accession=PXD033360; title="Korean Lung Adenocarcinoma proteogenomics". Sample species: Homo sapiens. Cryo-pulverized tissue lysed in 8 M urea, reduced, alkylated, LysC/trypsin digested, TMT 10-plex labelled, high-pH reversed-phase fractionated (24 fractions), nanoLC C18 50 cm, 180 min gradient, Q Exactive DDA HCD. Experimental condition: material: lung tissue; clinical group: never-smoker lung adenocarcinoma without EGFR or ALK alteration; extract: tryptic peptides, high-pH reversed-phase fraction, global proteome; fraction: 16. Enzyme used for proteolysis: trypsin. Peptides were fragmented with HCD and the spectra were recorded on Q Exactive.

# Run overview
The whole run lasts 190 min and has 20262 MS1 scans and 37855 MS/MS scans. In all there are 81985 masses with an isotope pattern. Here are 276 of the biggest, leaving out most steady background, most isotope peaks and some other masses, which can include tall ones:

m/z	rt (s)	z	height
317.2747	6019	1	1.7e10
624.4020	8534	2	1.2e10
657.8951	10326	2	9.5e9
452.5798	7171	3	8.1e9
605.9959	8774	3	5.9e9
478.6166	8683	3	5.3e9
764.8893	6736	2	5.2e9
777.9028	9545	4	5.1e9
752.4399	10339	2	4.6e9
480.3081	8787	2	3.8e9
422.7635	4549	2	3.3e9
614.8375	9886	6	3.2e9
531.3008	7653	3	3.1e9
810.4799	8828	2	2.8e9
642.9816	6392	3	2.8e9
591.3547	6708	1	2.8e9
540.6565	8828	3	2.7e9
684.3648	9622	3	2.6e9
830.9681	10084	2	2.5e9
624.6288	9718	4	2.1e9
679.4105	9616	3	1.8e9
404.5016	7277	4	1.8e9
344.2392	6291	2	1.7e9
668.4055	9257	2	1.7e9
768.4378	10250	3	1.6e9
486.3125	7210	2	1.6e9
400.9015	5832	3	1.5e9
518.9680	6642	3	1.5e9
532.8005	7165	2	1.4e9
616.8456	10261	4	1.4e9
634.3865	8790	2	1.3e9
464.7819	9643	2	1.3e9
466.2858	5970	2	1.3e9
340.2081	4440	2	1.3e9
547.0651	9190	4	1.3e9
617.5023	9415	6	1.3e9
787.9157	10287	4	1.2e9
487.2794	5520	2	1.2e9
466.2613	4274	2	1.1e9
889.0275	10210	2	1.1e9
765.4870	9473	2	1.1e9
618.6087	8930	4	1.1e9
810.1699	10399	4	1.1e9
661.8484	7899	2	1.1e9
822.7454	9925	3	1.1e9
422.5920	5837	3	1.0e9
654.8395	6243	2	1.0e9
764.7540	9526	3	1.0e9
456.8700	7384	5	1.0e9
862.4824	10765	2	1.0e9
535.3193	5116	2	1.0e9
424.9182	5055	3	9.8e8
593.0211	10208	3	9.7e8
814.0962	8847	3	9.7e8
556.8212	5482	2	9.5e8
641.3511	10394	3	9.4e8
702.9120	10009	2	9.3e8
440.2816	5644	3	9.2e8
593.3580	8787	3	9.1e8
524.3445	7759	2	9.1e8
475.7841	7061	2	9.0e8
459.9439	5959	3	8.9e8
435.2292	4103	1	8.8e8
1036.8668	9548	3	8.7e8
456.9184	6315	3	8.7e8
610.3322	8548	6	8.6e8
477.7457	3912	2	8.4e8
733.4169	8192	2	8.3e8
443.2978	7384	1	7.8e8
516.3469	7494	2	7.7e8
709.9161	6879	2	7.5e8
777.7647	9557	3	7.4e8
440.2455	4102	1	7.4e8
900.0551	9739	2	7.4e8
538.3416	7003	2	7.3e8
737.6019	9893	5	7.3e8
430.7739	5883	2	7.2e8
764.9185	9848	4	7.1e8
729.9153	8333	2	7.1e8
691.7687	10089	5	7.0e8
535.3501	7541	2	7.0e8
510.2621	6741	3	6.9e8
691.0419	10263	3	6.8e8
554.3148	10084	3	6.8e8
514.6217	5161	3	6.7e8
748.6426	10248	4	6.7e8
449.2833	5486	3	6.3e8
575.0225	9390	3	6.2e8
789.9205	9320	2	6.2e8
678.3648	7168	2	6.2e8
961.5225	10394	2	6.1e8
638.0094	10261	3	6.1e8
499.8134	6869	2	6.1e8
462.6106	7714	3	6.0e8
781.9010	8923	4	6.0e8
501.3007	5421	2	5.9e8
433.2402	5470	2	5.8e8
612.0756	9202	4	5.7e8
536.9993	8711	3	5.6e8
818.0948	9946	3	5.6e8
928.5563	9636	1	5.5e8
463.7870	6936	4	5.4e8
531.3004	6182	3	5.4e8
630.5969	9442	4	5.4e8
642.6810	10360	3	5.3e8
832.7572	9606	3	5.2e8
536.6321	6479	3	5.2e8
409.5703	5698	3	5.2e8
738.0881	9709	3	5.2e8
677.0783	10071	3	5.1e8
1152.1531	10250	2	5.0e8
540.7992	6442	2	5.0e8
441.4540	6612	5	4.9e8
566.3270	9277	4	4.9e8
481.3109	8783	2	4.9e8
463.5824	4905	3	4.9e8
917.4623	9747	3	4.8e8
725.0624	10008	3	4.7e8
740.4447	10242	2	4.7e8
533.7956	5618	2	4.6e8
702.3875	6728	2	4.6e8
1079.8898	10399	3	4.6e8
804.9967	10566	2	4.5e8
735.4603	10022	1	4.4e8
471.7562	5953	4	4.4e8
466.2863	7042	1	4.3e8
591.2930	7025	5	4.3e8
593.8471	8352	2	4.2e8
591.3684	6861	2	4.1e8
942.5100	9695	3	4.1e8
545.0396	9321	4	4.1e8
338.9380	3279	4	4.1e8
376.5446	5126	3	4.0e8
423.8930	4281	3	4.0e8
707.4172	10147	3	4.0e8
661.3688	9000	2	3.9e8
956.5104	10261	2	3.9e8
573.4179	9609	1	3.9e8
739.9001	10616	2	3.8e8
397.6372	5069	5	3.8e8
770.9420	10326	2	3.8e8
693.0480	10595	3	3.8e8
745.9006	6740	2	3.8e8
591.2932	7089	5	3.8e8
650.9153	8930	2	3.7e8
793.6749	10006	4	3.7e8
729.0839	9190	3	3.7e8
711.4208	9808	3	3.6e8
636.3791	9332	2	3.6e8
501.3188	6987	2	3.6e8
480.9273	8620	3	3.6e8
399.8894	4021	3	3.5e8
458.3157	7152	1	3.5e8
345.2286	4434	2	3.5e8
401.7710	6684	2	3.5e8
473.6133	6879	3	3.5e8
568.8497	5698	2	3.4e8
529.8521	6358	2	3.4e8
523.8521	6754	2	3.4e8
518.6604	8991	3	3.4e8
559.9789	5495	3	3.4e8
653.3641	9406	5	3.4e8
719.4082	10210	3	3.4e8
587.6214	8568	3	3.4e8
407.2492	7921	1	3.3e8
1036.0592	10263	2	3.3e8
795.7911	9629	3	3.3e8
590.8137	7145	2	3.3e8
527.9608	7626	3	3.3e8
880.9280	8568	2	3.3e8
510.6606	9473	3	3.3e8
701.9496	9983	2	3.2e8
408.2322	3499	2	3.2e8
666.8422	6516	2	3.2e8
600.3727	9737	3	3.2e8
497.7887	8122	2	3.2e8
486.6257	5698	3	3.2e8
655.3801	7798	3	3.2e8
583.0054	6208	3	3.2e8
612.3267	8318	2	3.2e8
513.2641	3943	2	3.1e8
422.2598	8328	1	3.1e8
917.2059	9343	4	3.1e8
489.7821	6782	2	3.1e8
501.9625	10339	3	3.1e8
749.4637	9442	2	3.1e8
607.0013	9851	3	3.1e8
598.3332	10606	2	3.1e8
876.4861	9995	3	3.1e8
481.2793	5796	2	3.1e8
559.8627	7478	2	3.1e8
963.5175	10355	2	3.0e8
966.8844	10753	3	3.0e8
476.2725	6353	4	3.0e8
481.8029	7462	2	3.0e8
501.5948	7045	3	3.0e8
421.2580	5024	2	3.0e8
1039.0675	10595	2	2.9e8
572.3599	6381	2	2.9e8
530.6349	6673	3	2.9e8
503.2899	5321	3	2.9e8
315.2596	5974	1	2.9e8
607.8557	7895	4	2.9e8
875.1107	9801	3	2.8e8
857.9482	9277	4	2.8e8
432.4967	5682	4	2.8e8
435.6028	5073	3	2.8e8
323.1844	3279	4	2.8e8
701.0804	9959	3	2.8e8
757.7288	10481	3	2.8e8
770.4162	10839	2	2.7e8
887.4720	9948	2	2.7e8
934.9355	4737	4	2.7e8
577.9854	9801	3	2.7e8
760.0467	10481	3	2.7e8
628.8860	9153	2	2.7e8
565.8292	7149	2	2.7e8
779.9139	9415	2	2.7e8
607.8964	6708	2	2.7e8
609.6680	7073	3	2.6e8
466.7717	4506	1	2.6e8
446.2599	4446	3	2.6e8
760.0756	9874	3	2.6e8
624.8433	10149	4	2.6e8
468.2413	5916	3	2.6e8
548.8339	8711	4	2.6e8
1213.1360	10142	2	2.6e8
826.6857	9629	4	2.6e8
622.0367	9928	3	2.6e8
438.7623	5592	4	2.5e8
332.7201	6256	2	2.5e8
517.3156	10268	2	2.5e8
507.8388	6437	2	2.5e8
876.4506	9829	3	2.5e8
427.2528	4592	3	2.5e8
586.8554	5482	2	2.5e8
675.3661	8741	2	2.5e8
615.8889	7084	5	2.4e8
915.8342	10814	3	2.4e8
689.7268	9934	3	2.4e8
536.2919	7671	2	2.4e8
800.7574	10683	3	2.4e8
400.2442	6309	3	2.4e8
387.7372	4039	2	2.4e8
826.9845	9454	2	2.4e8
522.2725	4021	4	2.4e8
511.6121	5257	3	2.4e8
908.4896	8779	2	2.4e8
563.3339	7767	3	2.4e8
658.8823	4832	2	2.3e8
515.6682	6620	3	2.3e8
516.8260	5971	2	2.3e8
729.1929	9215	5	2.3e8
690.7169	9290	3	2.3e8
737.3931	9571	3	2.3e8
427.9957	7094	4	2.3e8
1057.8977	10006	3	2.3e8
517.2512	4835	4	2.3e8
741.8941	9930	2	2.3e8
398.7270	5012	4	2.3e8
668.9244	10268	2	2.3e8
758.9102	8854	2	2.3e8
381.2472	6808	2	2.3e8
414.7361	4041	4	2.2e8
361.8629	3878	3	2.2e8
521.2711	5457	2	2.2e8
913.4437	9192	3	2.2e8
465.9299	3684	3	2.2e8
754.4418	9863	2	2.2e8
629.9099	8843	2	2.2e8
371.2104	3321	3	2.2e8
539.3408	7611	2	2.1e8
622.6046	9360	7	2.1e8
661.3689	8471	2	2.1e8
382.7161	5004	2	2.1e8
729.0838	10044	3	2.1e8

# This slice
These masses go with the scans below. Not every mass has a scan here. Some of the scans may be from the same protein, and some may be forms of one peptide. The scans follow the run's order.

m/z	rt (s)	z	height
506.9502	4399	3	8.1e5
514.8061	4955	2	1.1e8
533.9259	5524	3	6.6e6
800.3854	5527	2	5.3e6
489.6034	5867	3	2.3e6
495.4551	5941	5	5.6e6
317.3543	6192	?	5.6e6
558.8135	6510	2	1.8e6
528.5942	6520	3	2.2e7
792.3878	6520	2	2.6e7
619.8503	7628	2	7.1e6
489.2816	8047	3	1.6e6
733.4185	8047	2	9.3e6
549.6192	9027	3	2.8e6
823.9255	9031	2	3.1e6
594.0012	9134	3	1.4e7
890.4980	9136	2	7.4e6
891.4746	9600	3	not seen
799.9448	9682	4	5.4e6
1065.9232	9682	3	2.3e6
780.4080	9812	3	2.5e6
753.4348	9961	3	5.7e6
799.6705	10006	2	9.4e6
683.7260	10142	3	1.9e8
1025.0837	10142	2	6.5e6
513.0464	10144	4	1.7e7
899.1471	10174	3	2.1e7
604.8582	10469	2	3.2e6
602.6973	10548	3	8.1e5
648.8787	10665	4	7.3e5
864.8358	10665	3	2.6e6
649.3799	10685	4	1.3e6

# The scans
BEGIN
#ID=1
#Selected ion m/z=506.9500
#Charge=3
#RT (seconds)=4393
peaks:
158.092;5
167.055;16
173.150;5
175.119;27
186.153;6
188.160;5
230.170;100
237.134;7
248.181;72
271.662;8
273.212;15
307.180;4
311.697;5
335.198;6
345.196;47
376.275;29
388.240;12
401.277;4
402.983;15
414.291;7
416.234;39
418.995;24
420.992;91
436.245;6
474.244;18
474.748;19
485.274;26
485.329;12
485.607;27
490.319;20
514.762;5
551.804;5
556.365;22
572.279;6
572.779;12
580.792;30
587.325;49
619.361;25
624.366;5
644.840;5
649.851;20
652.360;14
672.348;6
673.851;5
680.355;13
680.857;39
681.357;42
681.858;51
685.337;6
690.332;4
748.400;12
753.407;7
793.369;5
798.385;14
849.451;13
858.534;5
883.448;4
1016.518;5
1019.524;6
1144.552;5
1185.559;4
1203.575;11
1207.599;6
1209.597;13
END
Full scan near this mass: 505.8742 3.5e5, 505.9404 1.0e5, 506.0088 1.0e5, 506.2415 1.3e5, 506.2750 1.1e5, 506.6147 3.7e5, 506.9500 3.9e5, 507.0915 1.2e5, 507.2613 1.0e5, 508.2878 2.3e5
Potential peptides:
  [+229.1629]-DAPRTEENK[+229.1629] as its M+1 isotope [very high, 99%]
Peak identities: whole tag 230.170 | y8 2+ 587.325 | b1 345.196 | b2 416.234 | y1 376.275 | y3 619.361 | y2 490.319 | b4-NH3 652.360 | y5 849.451 | a2 388.240 | y4 748.400 | b5-NH3 753.407 | b4 2+ 335.198 | b7 2+ 514.762 | y7 2+ 551.804

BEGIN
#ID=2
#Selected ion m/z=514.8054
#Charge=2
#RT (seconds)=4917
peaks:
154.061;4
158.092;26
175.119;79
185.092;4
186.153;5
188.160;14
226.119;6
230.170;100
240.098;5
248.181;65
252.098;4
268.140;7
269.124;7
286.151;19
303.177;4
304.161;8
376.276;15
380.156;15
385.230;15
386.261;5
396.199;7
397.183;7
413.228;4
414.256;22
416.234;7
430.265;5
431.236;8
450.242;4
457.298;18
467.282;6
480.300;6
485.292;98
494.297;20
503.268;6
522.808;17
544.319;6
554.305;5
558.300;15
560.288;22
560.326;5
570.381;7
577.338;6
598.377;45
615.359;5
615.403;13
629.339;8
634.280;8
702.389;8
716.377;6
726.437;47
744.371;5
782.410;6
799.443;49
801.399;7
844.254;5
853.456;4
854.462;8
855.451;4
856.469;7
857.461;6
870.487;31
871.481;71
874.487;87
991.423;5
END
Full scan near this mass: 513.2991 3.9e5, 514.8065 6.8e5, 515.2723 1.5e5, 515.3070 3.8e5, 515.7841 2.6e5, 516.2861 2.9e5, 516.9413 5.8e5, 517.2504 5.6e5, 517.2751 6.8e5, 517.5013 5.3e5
Potential peptides:
  [+229.1629]-PSAIQQR [very high, 99%]
Peak identities: whole tag 230.170 | b3 485.292 | y1 175.119 | b5 726.437 | b4 598.377 | y1-NH3 158.092 | b2 414.256 | y2-NH3 286.151 | a3 457.298 | y6 702.389 | y3 431.236 | a4 570.381 | y4 544.319 | b3-H2O 467.282 | a2 386.261 | y5 615.359 | y2 303.177 | y3-H2O 413.228

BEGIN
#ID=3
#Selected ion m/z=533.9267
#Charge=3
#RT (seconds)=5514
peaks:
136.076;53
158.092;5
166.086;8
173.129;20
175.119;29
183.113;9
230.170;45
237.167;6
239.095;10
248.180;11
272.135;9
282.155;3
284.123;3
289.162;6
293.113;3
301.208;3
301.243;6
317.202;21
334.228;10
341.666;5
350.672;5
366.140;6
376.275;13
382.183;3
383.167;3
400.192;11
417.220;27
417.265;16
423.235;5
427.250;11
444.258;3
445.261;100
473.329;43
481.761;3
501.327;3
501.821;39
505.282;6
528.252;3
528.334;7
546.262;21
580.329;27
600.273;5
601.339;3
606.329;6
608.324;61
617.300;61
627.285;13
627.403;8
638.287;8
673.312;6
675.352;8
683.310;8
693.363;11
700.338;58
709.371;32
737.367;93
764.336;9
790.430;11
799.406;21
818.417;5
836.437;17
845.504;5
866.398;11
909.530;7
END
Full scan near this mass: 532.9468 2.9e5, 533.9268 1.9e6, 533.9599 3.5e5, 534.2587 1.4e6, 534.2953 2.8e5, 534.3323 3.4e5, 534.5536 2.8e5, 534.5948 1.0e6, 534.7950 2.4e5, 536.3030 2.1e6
Potential peptides:
  [+229.1629]-SQYEVM[+15.9949]AEQNR [very high, 99%]
Peak identities: b2 445.261 | b4 737.367 | y5 617.300 | b3 608.324 | y6-CH4SO 700.338 | imm(Y) 136.076 | whole tag 230.170 | a4 709.371 | y1 175.119 | y3 417.220 | a3 580.329 | y7-CH4SO 799.406 | b1 317.202 | y4 546.262 | b5 836.437 | a2 417.265 | b2-H2O 427.250 | y3-NH3 400.192 | y2-NH3 272.135 | y6 764.336 | y2 289.162 | b5-H2O 818.417 | y5-NH3 600.273 | y1-NH3 158.092 | precursor-NH3 3+ 528.252 | internal YE 293.113

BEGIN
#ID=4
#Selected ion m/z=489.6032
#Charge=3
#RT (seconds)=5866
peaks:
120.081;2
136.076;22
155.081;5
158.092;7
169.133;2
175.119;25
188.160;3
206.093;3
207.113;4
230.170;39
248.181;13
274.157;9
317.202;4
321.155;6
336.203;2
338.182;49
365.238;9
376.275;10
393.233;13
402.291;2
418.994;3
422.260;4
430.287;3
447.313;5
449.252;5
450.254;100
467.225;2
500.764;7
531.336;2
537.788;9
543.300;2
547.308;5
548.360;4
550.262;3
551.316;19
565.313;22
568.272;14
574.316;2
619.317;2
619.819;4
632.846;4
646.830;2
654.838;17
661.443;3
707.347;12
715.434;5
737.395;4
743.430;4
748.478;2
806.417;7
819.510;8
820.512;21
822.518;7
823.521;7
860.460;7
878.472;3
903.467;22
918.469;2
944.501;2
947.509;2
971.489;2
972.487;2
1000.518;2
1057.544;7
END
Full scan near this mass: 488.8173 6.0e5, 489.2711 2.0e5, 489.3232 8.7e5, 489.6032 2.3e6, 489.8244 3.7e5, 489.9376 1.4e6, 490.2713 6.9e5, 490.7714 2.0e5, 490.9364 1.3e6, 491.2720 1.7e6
Potential peptides:
  [+229.1629]-YGPPVRTEYR [very high, 99%]
Peak identities: b2 450.254 | y2 338.182 | whole tag 230.170 | y1 175.119 | imm(Y) 136.076 | y7-NH3 903.467 | b8 2+ 565.313 | y4 568.272 | b1 393.233 | y5-NH3 707.347 | a1 365.238 | y9 2+ 537.788 | y1-NH3 158.092 | y9-NH3 1057.544 | y6-NH3 806.417 | y8-NH3 2+ 500.764 | y2-NH3 321.155 | b3 547.308 | a5 715.434 | internal GP 155.081 | a2 422.260 | b5 743.430 | y4-H2O 550.262 | y3 467.225 | y8-NH3 1000.518

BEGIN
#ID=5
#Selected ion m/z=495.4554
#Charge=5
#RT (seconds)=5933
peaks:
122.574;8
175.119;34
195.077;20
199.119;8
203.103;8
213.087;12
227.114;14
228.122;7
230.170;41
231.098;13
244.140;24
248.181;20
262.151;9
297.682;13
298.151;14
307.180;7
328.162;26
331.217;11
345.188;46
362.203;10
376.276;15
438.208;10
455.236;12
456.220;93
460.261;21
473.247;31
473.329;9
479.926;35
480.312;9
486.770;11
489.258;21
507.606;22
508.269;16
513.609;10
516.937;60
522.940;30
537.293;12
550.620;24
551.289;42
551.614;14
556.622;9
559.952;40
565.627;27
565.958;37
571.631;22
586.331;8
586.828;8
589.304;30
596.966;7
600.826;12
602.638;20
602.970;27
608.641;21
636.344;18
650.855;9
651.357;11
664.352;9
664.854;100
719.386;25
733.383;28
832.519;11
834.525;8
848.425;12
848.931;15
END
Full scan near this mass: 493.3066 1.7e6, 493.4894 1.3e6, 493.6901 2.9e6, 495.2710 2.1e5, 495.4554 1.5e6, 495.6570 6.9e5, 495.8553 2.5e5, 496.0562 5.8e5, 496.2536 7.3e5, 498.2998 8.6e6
Potential peptides:
  [+229.1629]-TEELNREVAGHTEQLQM[+15.9949]SR [high, 90%]
Peak identities: b10 2+ 664.854 | y3-CH4SO 345.188 | b7 2+ 551.289 | whole tag 230.170 | b13 3+ 565.958 | y1 175.119 | y4-CH4SO 473.247 | b3 589.304 | b12 3+ 522.940 | b11 2+ 733.383 | y2-H2O 244.140 | b11 3+ 489.258 | b2 460.261 | b14 3+ 608.641 | b9 2+ 636.344 | b13 2+ isotope 848.931 | b13 2+ 848.425 | b8 2+ 600.826 | b1 331.217 | b6 2+ 486.770 | y2 262.151 | y2-H2O 2+ 122.574 | y5-CH4SO 586.331

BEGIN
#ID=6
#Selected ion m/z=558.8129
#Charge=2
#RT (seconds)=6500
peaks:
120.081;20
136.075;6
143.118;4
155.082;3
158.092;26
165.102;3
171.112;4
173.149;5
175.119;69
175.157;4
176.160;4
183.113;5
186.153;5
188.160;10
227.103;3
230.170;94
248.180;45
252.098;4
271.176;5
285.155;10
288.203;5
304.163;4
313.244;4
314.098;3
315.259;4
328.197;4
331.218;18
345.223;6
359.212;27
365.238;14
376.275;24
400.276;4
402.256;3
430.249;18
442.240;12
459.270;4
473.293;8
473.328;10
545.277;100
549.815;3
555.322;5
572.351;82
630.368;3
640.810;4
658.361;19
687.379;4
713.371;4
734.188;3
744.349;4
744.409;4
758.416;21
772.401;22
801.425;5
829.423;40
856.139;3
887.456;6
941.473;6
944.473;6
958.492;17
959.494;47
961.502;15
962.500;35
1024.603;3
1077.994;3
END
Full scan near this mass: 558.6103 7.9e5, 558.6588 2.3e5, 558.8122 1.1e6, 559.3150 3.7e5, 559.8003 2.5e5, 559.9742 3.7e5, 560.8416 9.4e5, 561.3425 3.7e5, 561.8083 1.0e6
Potential peptides:
  [+229.1629]-EADINGLR [high, 85%]
  [+229.1629]-EADLNGLR [very low, 10%]
Leucine and isoleucine cannot be told apart here.
Peak identities, taking the likeliest candidate: b3 545.277 | whole tag 230.170 | y5 572.351 | y1 175.119 | b6 829.423 | b1 359.212 | y1-NH3 158.092 | b5 772.401 | y7 758.416 | b4 658.361 | a1 331.218 | b2 430.249 | y4-NH3 442.240 | internal ING 285.155 | y3 345.223 | y2-NH3 271.176 | y2 288.203 | y5-NH3 555.322 | a6 801.425 | y4 459.270 | internal GL-CO 143.118 | a5 744.409 | y6 687.379 | y3-NH3 328.197 | internal GL 171.112 | a4 630.368 | a2 402.256

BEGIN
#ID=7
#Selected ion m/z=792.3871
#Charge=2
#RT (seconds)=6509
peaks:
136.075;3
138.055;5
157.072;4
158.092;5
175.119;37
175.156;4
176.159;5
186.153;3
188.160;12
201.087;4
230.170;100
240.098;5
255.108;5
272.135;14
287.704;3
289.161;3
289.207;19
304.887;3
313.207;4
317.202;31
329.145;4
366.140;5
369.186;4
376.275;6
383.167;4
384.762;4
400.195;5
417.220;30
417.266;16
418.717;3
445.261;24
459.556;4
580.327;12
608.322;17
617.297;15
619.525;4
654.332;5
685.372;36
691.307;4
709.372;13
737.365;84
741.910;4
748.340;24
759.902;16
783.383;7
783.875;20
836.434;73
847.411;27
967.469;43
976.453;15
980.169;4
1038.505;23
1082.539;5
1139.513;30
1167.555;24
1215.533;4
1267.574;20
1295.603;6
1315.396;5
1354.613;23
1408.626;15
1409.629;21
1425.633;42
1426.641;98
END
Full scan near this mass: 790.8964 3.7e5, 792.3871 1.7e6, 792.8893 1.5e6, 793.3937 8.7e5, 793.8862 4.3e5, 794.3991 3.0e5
Against scan 3, the neutral mass is about 16.00 Da lighter. Shared peaks include scan 3's b2, b3, b4, b5, y1, y2, y3 and y5. Moved by the same mass: scan 3's y6 to 748.340.
Potential peptides:
  [+229.1629]-SQYEVMAEQNR [very high, 99%]
Peak identities: whole tag 230.170 | b4 737.365 | b5 836.434 | b6 967.469 | y1 175.119 | b1 317.202 | y9 1139.513 | y3 417.220 | y7 847.411 | b8 1167.555 | y6 748.340 | b2 445.261 | b7 1038.505 | precursor-NH3 2+ 783.875 | y10 1267.574 | a1 289.207 | b3 608.322 | a2 417.266 | y8 976.453 | y5 617.297 | y2-NH3 272.135 | a4 709.372 | a3 580.327 | precursor-H2O 2+ 783.383 | b9 1295.603 | y3-NH3 400.195 | y1-NH3 158.092 | internal AEQ 329.145 | internal AE 201.087 | y2 289.161 | imm(Y) 136.075

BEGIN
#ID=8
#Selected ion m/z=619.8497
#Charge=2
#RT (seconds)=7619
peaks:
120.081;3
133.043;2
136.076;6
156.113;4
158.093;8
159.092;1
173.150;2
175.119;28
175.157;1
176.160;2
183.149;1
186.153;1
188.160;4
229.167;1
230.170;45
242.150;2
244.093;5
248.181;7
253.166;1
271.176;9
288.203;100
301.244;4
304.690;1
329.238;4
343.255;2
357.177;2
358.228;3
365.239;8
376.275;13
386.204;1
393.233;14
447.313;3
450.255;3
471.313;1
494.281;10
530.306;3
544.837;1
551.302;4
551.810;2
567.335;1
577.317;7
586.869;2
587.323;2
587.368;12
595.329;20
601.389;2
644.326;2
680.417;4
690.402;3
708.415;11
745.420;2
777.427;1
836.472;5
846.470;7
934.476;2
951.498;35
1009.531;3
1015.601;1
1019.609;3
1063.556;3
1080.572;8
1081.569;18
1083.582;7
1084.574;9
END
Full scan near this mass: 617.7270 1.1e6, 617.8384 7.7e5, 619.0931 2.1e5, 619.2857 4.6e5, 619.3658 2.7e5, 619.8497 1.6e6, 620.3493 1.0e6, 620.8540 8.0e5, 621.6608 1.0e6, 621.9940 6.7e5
Potential peptides:
  [+229.1629]-YTTIQDLR [very high, 99%]
Peak identities: y2 288.203 | whole tag 230.170 | b6 951.498 | y1 175.119 | b3 595.329 | b1 393.233 | b4 708.415 | b2 494.281 | y2-NH3 271.176 | a1 365.239 | y1-NH3 158.093 | y7 846.470 | b3-H2O 577.317 | imm(Y) 136.076 | internal QD 244.093 | b5 836.472 | a4 680.417 | b4-H2O 690.402 | y6 745.420 | b6-NH3 934.476 | internal IQ 242.150 | internal IQD 357.177 | y3-NH3 386.204 | a3 567.335

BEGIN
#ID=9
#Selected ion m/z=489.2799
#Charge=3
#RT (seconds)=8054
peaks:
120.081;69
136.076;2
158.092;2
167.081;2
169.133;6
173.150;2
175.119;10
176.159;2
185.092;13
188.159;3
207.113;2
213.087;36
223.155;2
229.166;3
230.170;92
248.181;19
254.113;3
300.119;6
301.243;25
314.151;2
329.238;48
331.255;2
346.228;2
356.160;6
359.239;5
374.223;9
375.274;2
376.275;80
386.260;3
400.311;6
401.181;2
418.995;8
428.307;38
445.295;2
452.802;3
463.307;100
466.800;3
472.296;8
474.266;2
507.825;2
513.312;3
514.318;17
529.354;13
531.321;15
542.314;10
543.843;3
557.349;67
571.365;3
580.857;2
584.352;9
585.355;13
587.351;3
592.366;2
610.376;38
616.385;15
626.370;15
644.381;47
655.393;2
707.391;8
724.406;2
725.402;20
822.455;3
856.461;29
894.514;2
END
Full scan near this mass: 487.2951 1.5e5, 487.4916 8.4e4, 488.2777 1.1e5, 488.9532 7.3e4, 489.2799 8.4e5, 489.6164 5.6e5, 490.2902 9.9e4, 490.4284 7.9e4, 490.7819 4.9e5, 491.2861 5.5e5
Potential peptides:
  [+229.1629]-VVESPDFSK[+229.1629] [very high, 99%]
Peak identities: y2 463.307 | whole tag 230.170 | y1 376.275 | imm(F) 120.081 | b3 557.349 | b1 329.238 | b4 644.381 | b2 428.307 | y3 610.376 | internal PD 213.087 | b6 856.461 | a1 301.243 | y4 725.402 | b4-H2O 626.370 | a4 616.385 | a3 529.354 | internal SP 185.092 | y4-H2O 707.391 | internal SPD 300.119 | a2 400.311 | y5 822.455 | y3-H2O 592.366 | y2-H2O 445.295 | y2-H2O 2+ 223.155 | internal SP-H2O 167.081
Likely also present: [+229.1629]-K[+229.1629]PTFEVAHLDLAR, 4+, precursor 489.54. Ions: y1 175.119 | y3 359.239 | y4 474.266 | y5 587.351 | y6 724.406 | y8 894.514

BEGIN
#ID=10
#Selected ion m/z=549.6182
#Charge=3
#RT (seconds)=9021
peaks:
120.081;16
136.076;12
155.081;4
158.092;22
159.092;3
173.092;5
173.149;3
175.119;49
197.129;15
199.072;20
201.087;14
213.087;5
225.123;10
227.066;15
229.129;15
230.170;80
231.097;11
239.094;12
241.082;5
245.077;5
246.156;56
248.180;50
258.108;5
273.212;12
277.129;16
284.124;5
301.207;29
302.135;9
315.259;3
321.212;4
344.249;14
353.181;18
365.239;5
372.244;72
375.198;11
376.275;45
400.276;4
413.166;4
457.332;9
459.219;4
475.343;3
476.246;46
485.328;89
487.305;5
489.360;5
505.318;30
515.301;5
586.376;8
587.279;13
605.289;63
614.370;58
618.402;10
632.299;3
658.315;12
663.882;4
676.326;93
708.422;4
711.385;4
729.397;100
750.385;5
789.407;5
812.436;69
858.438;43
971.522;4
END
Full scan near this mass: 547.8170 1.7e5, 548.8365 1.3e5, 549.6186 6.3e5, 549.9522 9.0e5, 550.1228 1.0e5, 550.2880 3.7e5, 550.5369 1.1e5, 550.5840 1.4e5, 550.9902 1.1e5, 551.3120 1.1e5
Potential peptides:
  [+229.1629]-AALEDT[+27.9949]LAETEAR [high, 90%]
Peak identities: b5 729.397 | y6 676.326 | b3 485.328 | whole tag 230.170 | b2 372.244 | y5 605.289 | b4 614.370 | y2 246.156 | y1 175.119 | y4 476.246 | b6 858.438 | b1 301.207 | y1-NH3 158.092 | y2-NH3 229.129 | internal ED-H2O 227.066 | a2 344.249 | internal AE 201.087 | y5-H2O 587.279 | y6-H2O 658.315 | a1 273.212 | internal ET 231.097 | y3 375.198 | internal AET 302.135 | a3 457.332 | a4 586.376 | internal AE-CO 173.092 | internal ET-H2O 213.087 | internal ED 245.077 | internal AET-H2O 284.124 | y7 789.407 | b7 971.522 | y4-NH3 459.219 | b5-H2O 711.385

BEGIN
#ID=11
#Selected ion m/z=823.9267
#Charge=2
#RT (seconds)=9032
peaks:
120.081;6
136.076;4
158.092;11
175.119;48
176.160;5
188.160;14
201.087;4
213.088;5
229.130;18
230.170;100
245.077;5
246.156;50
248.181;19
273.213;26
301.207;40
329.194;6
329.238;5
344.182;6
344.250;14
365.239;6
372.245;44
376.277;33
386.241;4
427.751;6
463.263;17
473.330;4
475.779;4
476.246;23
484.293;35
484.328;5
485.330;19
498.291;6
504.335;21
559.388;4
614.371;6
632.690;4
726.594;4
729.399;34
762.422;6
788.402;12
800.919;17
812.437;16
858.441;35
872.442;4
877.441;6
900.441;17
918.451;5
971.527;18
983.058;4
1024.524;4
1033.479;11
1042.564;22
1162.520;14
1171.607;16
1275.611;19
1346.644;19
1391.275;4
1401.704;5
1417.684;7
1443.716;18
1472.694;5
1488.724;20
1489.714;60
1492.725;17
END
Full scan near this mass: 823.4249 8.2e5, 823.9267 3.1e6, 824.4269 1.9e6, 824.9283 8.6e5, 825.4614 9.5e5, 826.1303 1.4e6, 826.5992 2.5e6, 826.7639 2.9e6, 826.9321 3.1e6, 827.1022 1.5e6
Same neutral mass as scan 10, in a different charge state and at about the same time. Recurring here: that scan's b3, b4, b5, b6, b7, y1, y2 and y4.
Potential peptides:
  [+229.1629]-AALEDT[+27.9949]LAETEAR [high, 90%]
Peak identities: whole tag 230.170 | y2 246.156 | y1 175.119 | b2 372.245 | b1 301.207 | b6 858.441 | b5 729.399 | a1 273.213 | y4 476.246 | b8 1042.564 | y12 1346.644 | y11 1275.611 | b3 485.330 | b7 971.527 | y2-NH3 229.130 | y8-H2O 900.441 | b9 1171.607 | a2 344.250 | y10 1162.520 | y9 1033.479 | y1-NH3 158.092 | b4 614.371 | b11 1401.704 | y8 918.451 | internal ED 245.077 | internal AE 201.087

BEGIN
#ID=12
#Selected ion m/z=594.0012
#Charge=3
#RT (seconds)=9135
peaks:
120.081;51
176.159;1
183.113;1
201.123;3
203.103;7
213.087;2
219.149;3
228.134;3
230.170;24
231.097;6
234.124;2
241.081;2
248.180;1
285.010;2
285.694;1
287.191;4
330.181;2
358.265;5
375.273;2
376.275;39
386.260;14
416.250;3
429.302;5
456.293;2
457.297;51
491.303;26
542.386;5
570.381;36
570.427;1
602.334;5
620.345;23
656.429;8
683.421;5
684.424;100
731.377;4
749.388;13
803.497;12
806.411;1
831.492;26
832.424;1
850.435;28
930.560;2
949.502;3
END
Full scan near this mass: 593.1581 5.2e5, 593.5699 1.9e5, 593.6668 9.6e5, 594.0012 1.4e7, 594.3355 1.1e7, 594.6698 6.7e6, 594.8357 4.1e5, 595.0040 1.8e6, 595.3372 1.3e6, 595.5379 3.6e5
Potential peptides:
  [+229.1629]-GVAINFVTEEDK[+229.1629] [very high, 99%]
Peak identities: b5 684.424 | b3 457.297 | imm(F) 120.081 | y1 376.275 | b4 570.381 | y5 850.435 | b6 831.492 | y2 491.303 | whole tag 230.170 | y3 620.345 | b2 386.260 | y4 749.388 | a6 803.497 | a5 656.429 | internal TE-CO 203.103 | internal TE 231.097 | a2 358.265 | a4 542.386 | a3 429.302 | y3-H2O 602.334 | y4-H2O 731.377 | b1 287.191 | y6 949.502 | internal IN 228.134 | internal VT 201.123 | b7 930.560 | internal TE-H2O 213.087 | y5-H2O 832.424 | internal VT-H2O 183.113

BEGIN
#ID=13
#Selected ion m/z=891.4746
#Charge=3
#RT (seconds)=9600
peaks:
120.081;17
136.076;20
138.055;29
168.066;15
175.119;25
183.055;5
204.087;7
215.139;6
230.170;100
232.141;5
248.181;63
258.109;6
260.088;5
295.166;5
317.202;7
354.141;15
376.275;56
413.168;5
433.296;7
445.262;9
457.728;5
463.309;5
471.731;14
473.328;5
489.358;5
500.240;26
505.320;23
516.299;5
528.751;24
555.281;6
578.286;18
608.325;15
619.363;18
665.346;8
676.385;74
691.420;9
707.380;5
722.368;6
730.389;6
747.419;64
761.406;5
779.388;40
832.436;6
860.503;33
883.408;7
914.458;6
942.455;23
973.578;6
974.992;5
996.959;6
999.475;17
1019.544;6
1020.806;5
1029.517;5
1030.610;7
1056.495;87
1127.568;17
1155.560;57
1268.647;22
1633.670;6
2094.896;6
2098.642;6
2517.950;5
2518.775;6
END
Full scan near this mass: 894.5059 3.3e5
Potential peptides:
  [+229.1629]-SGAYGGGYGGVLTASDGLLAGNEK[+229.1629] [high, 90%]
Peak identities: whole tag 230.170 | b10 1056.495 | y4 676.385 | y5 747.419 | b11 1155.560 | y1 376.275 | b7 779.388 | y6 860.503 | y2 505.320 | b8 942.455 | b12 1268.647 | imm(Y) 136.076 | y3 619.363 | b9 999.475 | a11 1127.568 | b4 608.325 | b3 445.262 | b5 665.346 | y8 1030.610 | b1 317.202 | b6 722.368 | internal LT 215.139 | y5-NH3 730.389 | a8 914.458 | internal SDG 260.088

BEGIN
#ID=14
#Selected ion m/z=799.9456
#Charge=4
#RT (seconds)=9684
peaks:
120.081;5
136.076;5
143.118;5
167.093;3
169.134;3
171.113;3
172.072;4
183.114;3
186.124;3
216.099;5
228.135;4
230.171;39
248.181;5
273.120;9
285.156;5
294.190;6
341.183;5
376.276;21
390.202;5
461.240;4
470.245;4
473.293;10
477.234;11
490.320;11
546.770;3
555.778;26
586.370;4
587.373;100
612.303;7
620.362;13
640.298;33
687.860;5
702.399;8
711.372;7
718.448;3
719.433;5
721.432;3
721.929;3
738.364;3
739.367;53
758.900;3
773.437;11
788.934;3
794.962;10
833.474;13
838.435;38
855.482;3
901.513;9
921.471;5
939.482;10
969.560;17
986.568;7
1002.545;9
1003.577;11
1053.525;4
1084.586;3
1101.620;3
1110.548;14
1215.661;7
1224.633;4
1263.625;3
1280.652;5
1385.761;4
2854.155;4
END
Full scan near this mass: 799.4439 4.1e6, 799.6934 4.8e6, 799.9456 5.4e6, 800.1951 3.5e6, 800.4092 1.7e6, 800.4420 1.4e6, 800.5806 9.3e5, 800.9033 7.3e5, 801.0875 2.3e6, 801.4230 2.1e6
Potential peptides:
  [+229.1629]-C[+57.0215]SYVVTNGLGINVFK[+229.1629]DPVADPNK[+229.1629] as its M+2 isotope [very high, 99%]
Peak identities: y3 587.373 | b4 739.367 | whole tag 230.171 | b5 838.435 | b3 640.298 | y1 376.276 | y7 969.560 | b8 1110.548 | internal FK[+229.1629]D 620.362 | b2 477.234 | y2 490.320 | y5 773.437 | y2-NH3 473.293 | b6 939.482 | y10 2+ 794.962 | y12 2+ 901.513 | internal TNG 273.120 | y4 702.399 | y14 2+ 986.568 | a3 612.303 | a4 711.372 | y3 2+ 294.190 | b10 1280.652 | internal VFK[+229.1629]D 719.433 | imm(Y) 136.076 | internal NGL 285.156 | internal GL-CO 143.118 | b1 390.202 | imm(F) 120.081 | b6-H2O 921.471 | internal TN 216.099 | b7 1053.525 | internal NG 172.072 | internal IN 228.135 | b10-NH3 1263.625 | y9 2+ isotope 721.929 | y8 1084.586 | internal GL 171.113 | y9 2+ 721.432 | y6-NH3 855.482 | internal NVFK[+229.1629] 718.448

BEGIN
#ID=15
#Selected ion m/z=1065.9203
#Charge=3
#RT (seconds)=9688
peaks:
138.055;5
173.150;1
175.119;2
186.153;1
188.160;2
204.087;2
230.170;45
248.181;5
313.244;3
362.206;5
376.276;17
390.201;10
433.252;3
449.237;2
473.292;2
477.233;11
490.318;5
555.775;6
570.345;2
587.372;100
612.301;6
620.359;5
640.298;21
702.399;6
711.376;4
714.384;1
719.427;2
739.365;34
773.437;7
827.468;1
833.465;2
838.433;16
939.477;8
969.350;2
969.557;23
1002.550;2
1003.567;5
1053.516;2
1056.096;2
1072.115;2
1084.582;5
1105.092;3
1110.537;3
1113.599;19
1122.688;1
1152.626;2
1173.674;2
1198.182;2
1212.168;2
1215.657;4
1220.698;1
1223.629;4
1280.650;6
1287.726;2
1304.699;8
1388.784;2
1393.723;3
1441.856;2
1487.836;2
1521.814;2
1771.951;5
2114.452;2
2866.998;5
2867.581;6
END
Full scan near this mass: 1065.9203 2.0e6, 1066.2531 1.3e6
Potential peptides:
  [+229.1629]-C[+57.0215]SYVVTNGLGINVFK[+229.1629]DPVADPNK[+229.1629] as its M+1 isotope [very high, 99%]
Peak identities: y3 587.372 | whole tag 230.170 | b4 739.365 | y7 969.557 | b3 640.298 | b16 2+ 1113.599 | y1 376.276 | b5 838.433 | b2 477.233 | b1 390.201 | b20 2+ 1304.699 | b6 939.477 | y5 773.437 | b10 1280.650 | a3 612.301 | y4 702.399 | a1 362.206 | y2 490.318 | internal FK[+229.1629]D 620.359 | y8 1084.582 | b9 1223.629 | b8 1110.537 | b16-NH3 2+ 1105.092 | b11 1393.723 | y2-NH3 473.292 | b7 1053.516 | internal VFK[+229.1629]D 719.427 | a2 449.237 | b15 2+ 1056.096 | y3-NH3 570.345

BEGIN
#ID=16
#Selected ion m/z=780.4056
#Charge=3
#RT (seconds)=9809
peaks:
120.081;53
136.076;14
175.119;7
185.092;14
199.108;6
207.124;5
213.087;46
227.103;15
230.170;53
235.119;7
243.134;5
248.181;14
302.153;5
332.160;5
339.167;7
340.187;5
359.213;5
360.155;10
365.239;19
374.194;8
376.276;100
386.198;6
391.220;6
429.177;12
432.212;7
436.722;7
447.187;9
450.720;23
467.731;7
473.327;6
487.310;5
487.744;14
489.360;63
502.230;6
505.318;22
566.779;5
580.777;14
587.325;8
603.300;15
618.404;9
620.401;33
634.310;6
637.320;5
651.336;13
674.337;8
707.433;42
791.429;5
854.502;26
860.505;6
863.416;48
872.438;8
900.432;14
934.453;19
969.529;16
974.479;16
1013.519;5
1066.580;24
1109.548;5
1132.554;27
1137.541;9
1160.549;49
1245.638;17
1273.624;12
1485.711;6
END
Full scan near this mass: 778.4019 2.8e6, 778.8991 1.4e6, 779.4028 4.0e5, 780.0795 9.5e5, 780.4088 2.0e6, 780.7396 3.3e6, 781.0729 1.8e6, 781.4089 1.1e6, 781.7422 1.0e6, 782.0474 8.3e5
Potential peptides:
  [+42.0106]-AFPHRPDAPELPDFSMLK[+229.1629] [very high, 99%]
Peak identities: y1 376.276 | y2 489.360 | whole tag 230.170 | imm(F) 120.081 | b10 1160.549 | b7 863.416 | internal PD 213.087 | y4 707.433 | y3 620.401 | a10 1132.554 | y5 854.502 | y7 1066.580 | b8 934.453 | a11 1245.638 | y6 969.529 | internal PE 227.103 | internal PHRPD 603.300 | internal PD-CO 185.092 | b10 2+ 580.777 | b5 651.336 | b11 1273.624 | internal PDF 360.155 | internal PDFS 447.187 | internal PHRPDA 674.337 | b7 2+ 432.212 | internal PH 235.119 | b8 2+ 467.731 | b5-NH3 634.310 | internal PHR 391.220 | internal PE-CO 199.108 | b13 1485.711 | internal EL 243.134 | internal PEL 340.187 | b11 2+ 637.320 | internal PH-CO 207.124

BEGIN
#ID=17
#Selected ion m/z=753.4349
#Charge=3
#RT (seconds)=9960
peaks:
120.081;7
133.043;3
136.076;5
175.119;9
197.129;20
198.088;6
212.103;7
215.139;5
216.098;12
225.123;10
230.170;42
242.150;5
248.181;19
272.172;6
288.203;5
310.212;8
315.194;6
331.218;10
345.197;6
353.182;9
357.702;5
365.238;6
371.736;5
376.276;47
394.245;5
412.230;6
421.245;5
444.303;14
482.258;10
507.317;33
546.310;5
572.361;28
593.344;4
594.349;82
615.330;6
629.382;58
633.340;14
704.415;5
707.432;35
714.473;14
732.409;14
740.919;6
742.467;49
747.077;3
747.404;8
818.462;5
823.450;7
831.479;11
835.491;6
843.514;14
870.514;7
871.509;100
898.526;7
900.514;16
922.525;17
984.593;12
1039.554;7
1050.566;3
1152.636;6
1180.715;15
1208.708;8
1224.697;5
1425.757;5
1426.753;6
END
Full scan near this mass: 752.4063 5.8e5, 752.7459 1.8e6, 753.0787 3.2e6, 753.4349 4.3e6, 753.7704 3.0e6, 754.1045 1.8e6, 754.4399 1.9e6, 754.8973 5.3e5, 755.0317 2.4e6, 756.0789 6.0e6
Potential peptides:
  [+229.1629]-TLQGLEIE[-18.0106]LQSQLSMK[+229.1629] [moderate, 65%]
  [+229.1629]-TIQGLEIE[-18.0106]LQSQLSMK[+229.1629] [very low, 25%]
Leucine and isoleucine cannot be told apart here.
Peak identities, taking the likeliest candidate: b6 871.509 | y3 594.349 | b4 629.382 | b5 742.467 | y1 376.276 | whole tag 230.170 | y4 707.432 | y2 507.317 | b3 572.361 | internal IE[-18.0106]-CO 197.129 | y6 922.525 | a9 1180.715 | a6 843.514 | a5 714.473 | b2 444.303 | b7 984.593 | internal QS 216.098 | internal IE[-18.0106] 225.123 | b1 331.218 | internal E[-18.0106]LQ 353.182 | b9 1208.708 | internal QS-H2O 198.088 | y5 835.491 | y5-NH3 818.462 | internal LQ 242.150

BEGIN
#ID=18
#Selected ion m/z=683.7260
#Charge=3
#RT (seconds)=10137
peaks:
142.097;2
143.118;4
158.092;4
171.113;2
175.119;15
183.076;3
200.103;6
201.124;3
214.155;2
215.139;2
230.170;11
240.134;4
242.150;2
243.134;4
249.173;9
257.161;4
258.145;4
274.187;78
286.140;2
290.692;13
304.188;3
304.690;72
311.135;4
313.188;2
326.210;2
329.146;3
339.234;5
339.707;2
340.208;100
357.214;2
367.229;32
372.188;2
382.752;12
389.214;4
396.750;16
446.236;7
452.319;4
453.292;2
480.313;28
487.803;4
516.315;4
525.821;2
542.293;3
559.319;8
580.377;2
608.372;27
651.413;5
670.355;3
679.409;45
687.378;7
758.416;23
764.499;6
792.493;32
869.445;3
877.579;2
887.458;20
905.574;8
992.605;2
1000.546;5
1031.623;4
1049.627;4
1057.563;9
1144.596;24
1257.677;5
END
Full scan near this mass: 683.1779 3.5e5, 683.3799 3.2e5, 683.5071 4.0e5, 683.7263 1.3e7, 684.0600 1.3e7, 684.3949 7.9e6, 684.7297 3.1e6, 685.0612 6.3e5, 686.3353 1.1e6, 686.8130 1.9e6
Potential peptides:
  [+229.1629]-HIQALISGIEAQLGDVR [very high, 99%]
Peak identities: b4 2+ 340.208 | y2 274.187 | b3 2+ 304.690 | b4 679.409 | b5 792.493 | b1 367.229 | b2 480.313 | b3 608.372 | y11 1144.596 | y7 758.416 | y8 887.458 | b5 2+ 396.750 | y1 175.119 | whole tag 230.170 | y10 1057.563 | y5 559.319 | b6 905.574 | y4 446.236 | y6 687.378 | internal QA 200.103 | a5 764.499 | a4 651.413 | y12 1257.677 | a1 339.234 | y9 1000.546 | b8 1049.627 | internal GI-CO 143.118 | b8-H2O 2+ 516.315 | internal ISG-H2O 240.134 | internal ISG 258.145 | b8-H2O 1031.623 | y2-NH3 257.161 | internal EAQ-H2O 311.135 | y3 389.214 | b7-H2O 2+ 487.803 | y1-NH3 158.092 | a2 452.319 | internal IE 243.134 | y8-H2O 869.445 | y5-NH3 542.293 | internal EAQ 329.146 | y6-NH3 670.355 | internal IS 201.124 | internal LGD 286.140 | internal IQA 313.188 | b6 2+ 453.292 | internal IE-CO 215.139 | internal IQ 242.150 | internal GI 171.113 | a3 580.377 | internal IQ-CO 214.155 | y3-NH3 372.188 | b7 992.605 | a6 877.579

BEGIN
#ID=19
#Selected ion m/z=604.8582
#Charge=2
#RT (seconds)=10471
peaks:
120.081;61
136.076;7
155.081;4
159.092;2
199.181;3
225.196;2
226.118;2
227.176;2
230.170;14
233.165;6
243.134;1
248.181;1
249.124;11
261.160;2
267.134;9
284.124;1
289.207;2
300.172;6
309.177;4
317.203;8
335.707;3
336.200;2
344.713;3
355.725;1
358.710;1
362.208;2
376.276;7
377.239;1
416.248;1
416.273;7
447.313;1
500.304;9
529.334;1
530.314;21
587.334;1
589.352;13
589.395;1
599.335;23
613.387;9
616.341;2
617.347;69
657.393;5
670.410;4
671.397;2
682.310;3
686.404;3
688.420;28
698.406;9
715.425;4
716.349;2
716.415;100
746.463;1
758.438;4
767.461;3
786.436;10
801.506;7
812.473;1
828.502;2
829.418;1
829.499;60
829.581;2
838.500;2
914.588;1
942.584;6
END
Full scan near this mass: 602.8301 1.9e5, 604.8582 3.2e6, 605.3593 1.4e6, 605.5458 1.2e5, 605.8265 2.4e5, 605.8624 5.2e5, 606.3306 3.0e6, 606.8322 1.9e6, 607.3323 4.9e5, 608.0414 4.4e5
Potential peptides:
  [+229.1629]-SVNSVLLFT [very high, 99%]
Peak identities: b5 716.415 | b4 617.347 | imm(F) 120.081 | b6 829.499 | a5 688.420 | b4-H2O 599.335 | b3 530.314 | whole tag 230.170 | a4 589.352 | y2-H2O 249.124 | y2 267.134 | b5-H2O 698.406 | b1 317.203 | b2 416.273 | a6 801.506 | internal LF-CO 233.165 | b7 942.584 | internal LL-CO 199.181 | a1 289.207 | y3-H2O 362.208 | internal LL 227.176 | internal LF 261.160 | a7 914.588 | b6-NH3 812.473

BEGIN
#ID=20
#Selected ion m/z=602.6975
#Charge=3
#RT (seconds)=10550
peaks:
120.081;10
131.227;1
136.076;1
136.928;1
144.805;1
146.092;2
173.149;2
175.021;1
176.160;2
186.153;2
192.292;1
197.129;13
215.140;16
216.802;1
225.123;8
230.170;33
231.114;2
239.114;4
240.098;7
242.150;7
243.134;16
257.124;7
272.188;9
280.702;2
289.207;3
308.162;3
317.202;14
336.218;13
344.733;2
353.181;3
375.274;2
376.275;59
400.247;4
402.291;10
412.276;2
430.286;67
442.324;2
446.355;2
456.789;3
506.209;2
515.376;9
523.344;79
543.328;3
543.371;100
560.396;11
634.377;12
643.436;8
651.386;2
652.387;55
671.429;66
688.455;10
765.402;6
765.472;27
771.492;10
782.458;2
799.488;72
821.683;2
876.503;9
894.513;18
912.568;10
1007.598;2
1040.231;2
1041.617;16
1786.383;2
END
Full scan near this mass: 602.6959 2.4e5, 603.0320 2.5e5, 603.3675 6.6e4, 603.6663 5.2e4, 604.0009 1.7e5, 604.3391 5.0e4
Potential peptides:
  [+229.1629]-SILQQLEIEFK[+229.1629] [very high, 99%]
Peak identities: b3 543.371 | y2 523.344 | b5 799.488 | b2 430.286 | b4 671.429 | y1 376.275 | y3 652.387 | whole tag 230.170 | y4 765.472 | y5 894.513 | internal LE 243.134 | internal LE-CO 215.140 | b7 1041.617 | b1 317.202 | y3-H2O 634.377 | a5 771.492 | imm(F) 120.081 | a2 402.291 | b6 912.568 | a3 515.376 | y5-H2O 876.503 | a4 643.436 | internal LE-H2O 225.123 | internal QQ 257.124 | internal LQ 242.150 | a1 289.207 | y6 1007.598 | b5-NH3 782.458 | b2-H2O 412.276

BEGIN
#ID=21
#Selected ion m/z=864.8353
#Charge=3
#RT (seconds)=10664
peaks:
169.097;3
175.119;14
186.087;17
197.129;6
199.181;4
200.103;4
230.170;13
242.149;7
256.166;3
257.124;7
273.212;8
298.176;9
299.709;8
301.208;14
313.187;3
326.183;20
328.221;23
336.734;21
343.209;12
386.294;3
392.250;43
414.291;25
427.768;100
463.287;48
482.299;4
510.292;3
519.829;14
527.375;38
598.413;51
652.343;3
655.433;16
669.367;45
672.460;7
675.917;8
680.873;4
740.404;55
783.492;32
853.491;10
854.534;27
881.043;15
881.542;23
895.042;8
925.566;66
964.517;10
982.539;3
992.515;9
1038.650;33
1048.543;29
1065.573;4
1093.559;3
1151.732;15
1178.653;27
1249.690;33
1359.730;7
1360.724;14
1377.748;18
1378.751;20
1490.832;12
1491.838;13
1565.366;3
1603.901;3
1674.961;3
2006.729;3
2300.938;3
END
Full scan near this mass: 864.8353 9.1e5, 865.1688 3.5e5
Potential peptides:
  [+229.1629]-ALLAGQAALLQALM[+15.9949]ELAPASAPAR [high, 90%]
Peak identities: b8 925.566 | y8 740.404 | b4 598.413 | y7 669.367 | b3 527.375 | y13-CH4SO 1249.690 | b9 1038.650 | b6 783.492 | b7 854.534 | y12-CH4SO 1178.653 | b2 414.291 | y3-NH3 326.183 | y14-CH4SO isotope 1378.751 | y14-CH4SO 1377.748 | internal GQ 186.087 | b5 655.433 | b10 1151.732 | b1 301.208 | y1 175.119 | y15-CH4SO isotope 1491.838 | whole tag 230.170 | y15-CH4SO 1490.832 | y3 343.209 | y9 853.491 | y10-H2O 964.517 | a1 273.212 | internal LQ 242.149 | internal AGQ 257.124 | internal QA 200.103 | y11-CH4SO 1065.573 | y10 982.539 | internal AP 169.097 | internal AAL 256.166 | a2 386.294 | y17-CH4SO 1674.961 | y7-NH3 652.343 | internal LQA 313.187

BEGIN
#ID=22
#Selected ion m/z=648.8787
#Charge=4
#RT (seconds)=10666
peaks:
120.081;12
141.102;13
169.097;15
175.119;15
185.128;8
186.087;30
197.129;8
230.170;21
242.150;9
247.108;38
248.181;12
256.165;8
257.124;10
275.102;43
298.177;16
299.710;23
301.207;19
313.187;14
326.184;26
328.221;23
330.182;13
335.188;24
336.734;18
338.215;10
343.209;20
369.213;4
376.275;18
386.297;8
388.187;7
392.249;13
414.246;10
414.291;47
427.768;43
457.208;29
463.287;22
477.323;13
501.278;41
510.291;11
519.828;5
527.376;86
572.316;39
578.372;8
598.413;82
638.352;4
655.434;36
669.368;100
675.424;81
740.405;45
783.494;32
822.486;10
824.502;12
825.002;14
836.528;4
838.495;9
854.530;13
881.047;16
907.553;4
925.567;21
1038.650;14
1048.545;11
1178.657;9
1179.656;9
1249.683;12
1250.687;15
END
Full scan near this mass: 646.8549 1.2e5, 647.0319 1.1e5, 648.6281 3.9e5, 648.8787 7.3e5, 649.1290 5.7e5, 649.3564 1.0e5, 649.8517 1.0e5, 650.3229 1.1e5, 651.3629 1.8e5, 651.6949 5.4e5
The same neutral mass as scan 21, at another charge and at about the same time. Recurring here: scan 21's b6, b7, b8, b9, y1, y3, y7 and y8.
Potential peptides:
  [+229.1629]-ALLAGQAALLQALM[+15.9949]ELAPASAPAR [high, 90%]
Peak identities: y7 669.368 | b3 527.376 | b4 598.413 | b2 414.291 | y8 740.405 | y5 501.278 | y6 572.316 | b5 655.434 | b6 783.494 | internal GQ 186.087 | y3-NH3 326.184 | y7 2+ 335.188 | whole tag 230.170 | b8 925.567 | y3 343.209 | b1 301.207 | y13-CH4SO isotope 1250.687 | internal AP 169.097 | y1 175.119 | internal LQA 313.187 | b9 1038.650 | b7 854.530 | internal AP-CO 141.102 | y13-CH4SO 1249.683 | y4 414.246 | internal AGQ 257.124 | internal LQ 242.150 | y12-CH4SO isotope 1179.656 | y12-CH4SO 1178.657 | a2 386.297 | internal AAL 256.165 | internal LA 185.128 | b8-H2O 907.553

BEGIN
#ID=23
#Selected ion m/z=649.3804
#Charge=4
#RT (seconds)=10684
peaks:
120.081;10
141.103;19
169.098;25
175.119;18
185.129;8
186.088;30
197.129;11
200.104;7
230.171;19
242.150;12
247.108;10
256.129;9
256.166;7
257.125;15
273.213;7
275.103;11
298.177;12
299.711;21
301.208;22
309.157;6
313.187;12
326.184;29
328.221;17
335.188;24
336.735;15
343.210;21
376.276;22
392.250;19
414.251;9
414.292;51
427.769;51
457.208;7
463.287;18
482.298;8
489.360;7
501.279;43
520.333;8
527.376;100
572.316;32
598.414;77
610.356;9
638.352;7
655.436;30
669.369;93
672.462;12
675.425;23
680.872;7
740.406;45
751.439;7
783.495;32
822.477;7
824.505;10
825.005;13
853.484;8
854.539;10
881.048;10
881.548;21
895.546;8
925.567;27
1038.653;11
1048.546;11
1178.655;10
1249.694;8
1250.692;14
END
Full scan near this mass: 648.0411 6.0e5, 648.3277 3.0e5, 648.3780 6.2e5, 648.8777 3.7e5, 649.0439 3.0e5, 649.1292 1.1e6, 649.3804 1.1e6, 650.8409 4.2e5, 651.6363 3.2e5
Potential peptides:
  [+229.1629]-ALLAGQAALLQALM[+15.9949]ELAPASAPAR as its M+2 isotope [high, 90%]
Peak identities: b3 527.376 | y7 669.369 | b4 598.414 | b2 414.292 | y8 740.406 | y5 501.279 | b6 783.495 | y6 572.316 | internal GQ 186.088 | b5 655.436 | y3-NH3 326.184 | b8 925.567 | internal AP 169.098 | y7 2+ 335.188 | b1 301.208 | y3 343.210 | internal AP-CO 141.103 | whole tag 230.171 | y1 175.119 | internal AGQ 257.125 | y13-CH4SO isotope 1250.692 | internal LQA 313.187 | internal LQ 242.150 | b9 1038.653 | b7 854.539 | y12-CH4SO 1178.655 | y4 414.251 | internal PAS 256.129 | y13-CH4SO 1249.694 | internal LA 185.129 | y9 853.484 | internal AAL 256.166 | a1 273.213 | internal QA 200.104

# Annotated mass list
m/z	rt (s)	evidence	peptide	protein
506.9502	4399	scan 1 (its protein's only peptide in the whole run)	[+229.1629]-DAPRTEENK[+229.1629] as its M+1 isotope	SREK1 (rests on one peptide)
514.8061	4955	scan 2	[+229.1629]-PSAIQQR	EIF4A2 (or a close relative)
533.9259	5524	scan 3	[+229.1629]-SQYEVM[+15.9949]AEQNR	KRT19 (or a close relative)
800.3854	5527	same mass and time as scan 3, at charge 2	[+229.1629]-SQYEVM[+15.9949]AEQNR	KRT19 (or a close relative)
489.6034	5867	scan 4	[+229.1629]-YGPPVRTEYR	SRSF6
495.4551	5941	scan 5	[+229.1629]-TEELNREVAGHTEQLQM[+15.9949]SR	KRT19 (or a close relative)
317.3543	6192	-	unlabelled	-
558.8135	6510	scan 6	[+229.1629]-EADINGLR	KRT19 (or a close relative)
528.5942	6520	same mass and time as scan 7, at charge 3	[+229.1629]-SQYEVMAEQNR	KRT19 (or a close relative)
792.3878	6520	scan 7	[+229.1629]-SQYEVMAEQNR	KRT19 (or a close relative)
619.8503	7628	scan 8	[+229.1629]-YTTIQDLR	KRT19 (or a close relative)
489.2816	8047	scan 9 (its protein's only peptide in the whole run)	[+229.1629]-VVESPDFSK[+229.1629]	SEC23IP (rests on one peptide)
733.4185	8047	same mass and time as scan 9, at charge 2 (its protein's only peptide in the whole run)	[+229.1629]-VVESPDFSK[+229.1629]	SEC23IP (rests on one peptide)
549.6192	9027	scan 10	[+229.1629]-AALEDT[+27.9949]LAETEAR	KRT19 (or a close relative)
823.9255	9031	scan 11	[+229.1629]-AALEDT[+27.9949]LAETEAR	KRT19 (or a close relative)
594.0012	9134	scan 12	[+229.1629]-GVAINFVTEEDK[+229.1629]	EIF4A2
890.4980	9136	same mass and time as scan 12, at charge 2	[+229.1629]-GVAINFVTEEDK[+229.1629]	EIF4A2
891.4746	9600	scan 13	[+229.1629]-SGAYGGGYGGVLTASDGLLAGNEK[+229.1629]	KRT19 (or a close relative)
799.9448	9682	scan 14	[+229.1629]-C[+57.0215]SYVVTNGLGINVFK[+229.1629]DPVADPNK[+229.1629] as its M+2 isotope	NAMPT
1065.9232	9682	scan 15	[+229.1629]-C[+57.0215]SYVVTNGLGINVFK[+229.1629]DPVADPNK[+229.1629] as its M+1 isotope	NAMPT
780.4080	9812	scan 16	[+42.0106]-AFPHRPDAPELPDFSMLK[+229.1629]	VPS33B
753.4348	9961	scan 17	[+229.1629]-TLQGLEIE[-18.0106]LQSQLSMK[+229.1629] (I or L uncertain)	KRT19 (or a close relative)
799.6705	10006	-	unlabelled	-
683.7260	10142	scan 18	[+229.1629]-HIQALISGIEAQLGDVR	KRT19 (or a close relative)
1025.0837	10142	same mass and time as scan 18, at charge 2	[+229.1629]-HIQALISGIEAQLGDVR	KRT19 (or a close relative)
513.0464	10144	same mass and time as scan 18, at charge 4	[+229.1629]-HIQALISGIEAQLGDVR	KRT19 (or a close relative)
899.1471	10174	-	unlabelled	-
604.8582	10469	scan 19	[+229.1629]-SVNSVLLFT	HNRNPL
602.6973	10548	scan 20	[+229.1629]-SILQQLEIEFK[+229.1629]	EIF4A2
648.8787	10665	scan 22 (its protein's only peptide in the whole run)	[+229.1629]-ALLAGQAALLQALM[+15.9949]ELAPASAPAR	HGH1 (rests on one peptide)
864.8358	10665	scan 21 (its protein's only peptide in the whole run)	[+229.1629]-ALLAGQAALLQALM[+15.9949]ELAPASAPAR	HGH1 (rests on one peptide)
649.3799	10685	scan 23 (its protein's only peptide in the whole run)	[+229.1629]-ALLAGQAALLQALM[+15.9949]ELAPASAPAR as its M+2 isotope	HGH1 (rests on one peptide)

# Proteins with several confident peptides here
- Scans 2, 12 and 20: 3 peptides of Eukaryotic initiation factor 4A-II (EIF4A2, Q14240). These scans cover residues 56-62, 90-100 and 371-382 of its 407 residues. 1 of the peptides could also come from a close relative.
- Scans 3, 5, 6, 7, 8, 10, 11, 13, 17 and 18: 8 peptides of Keratin, type I cytoskeletal 19 (KRT19, P08727). These scans cover residues 58-81, 131-138, 180-187, 254-264, 275-293, 302-330 and 337-353 of its 400 residues. 2 of the peptides could also come from a close relative.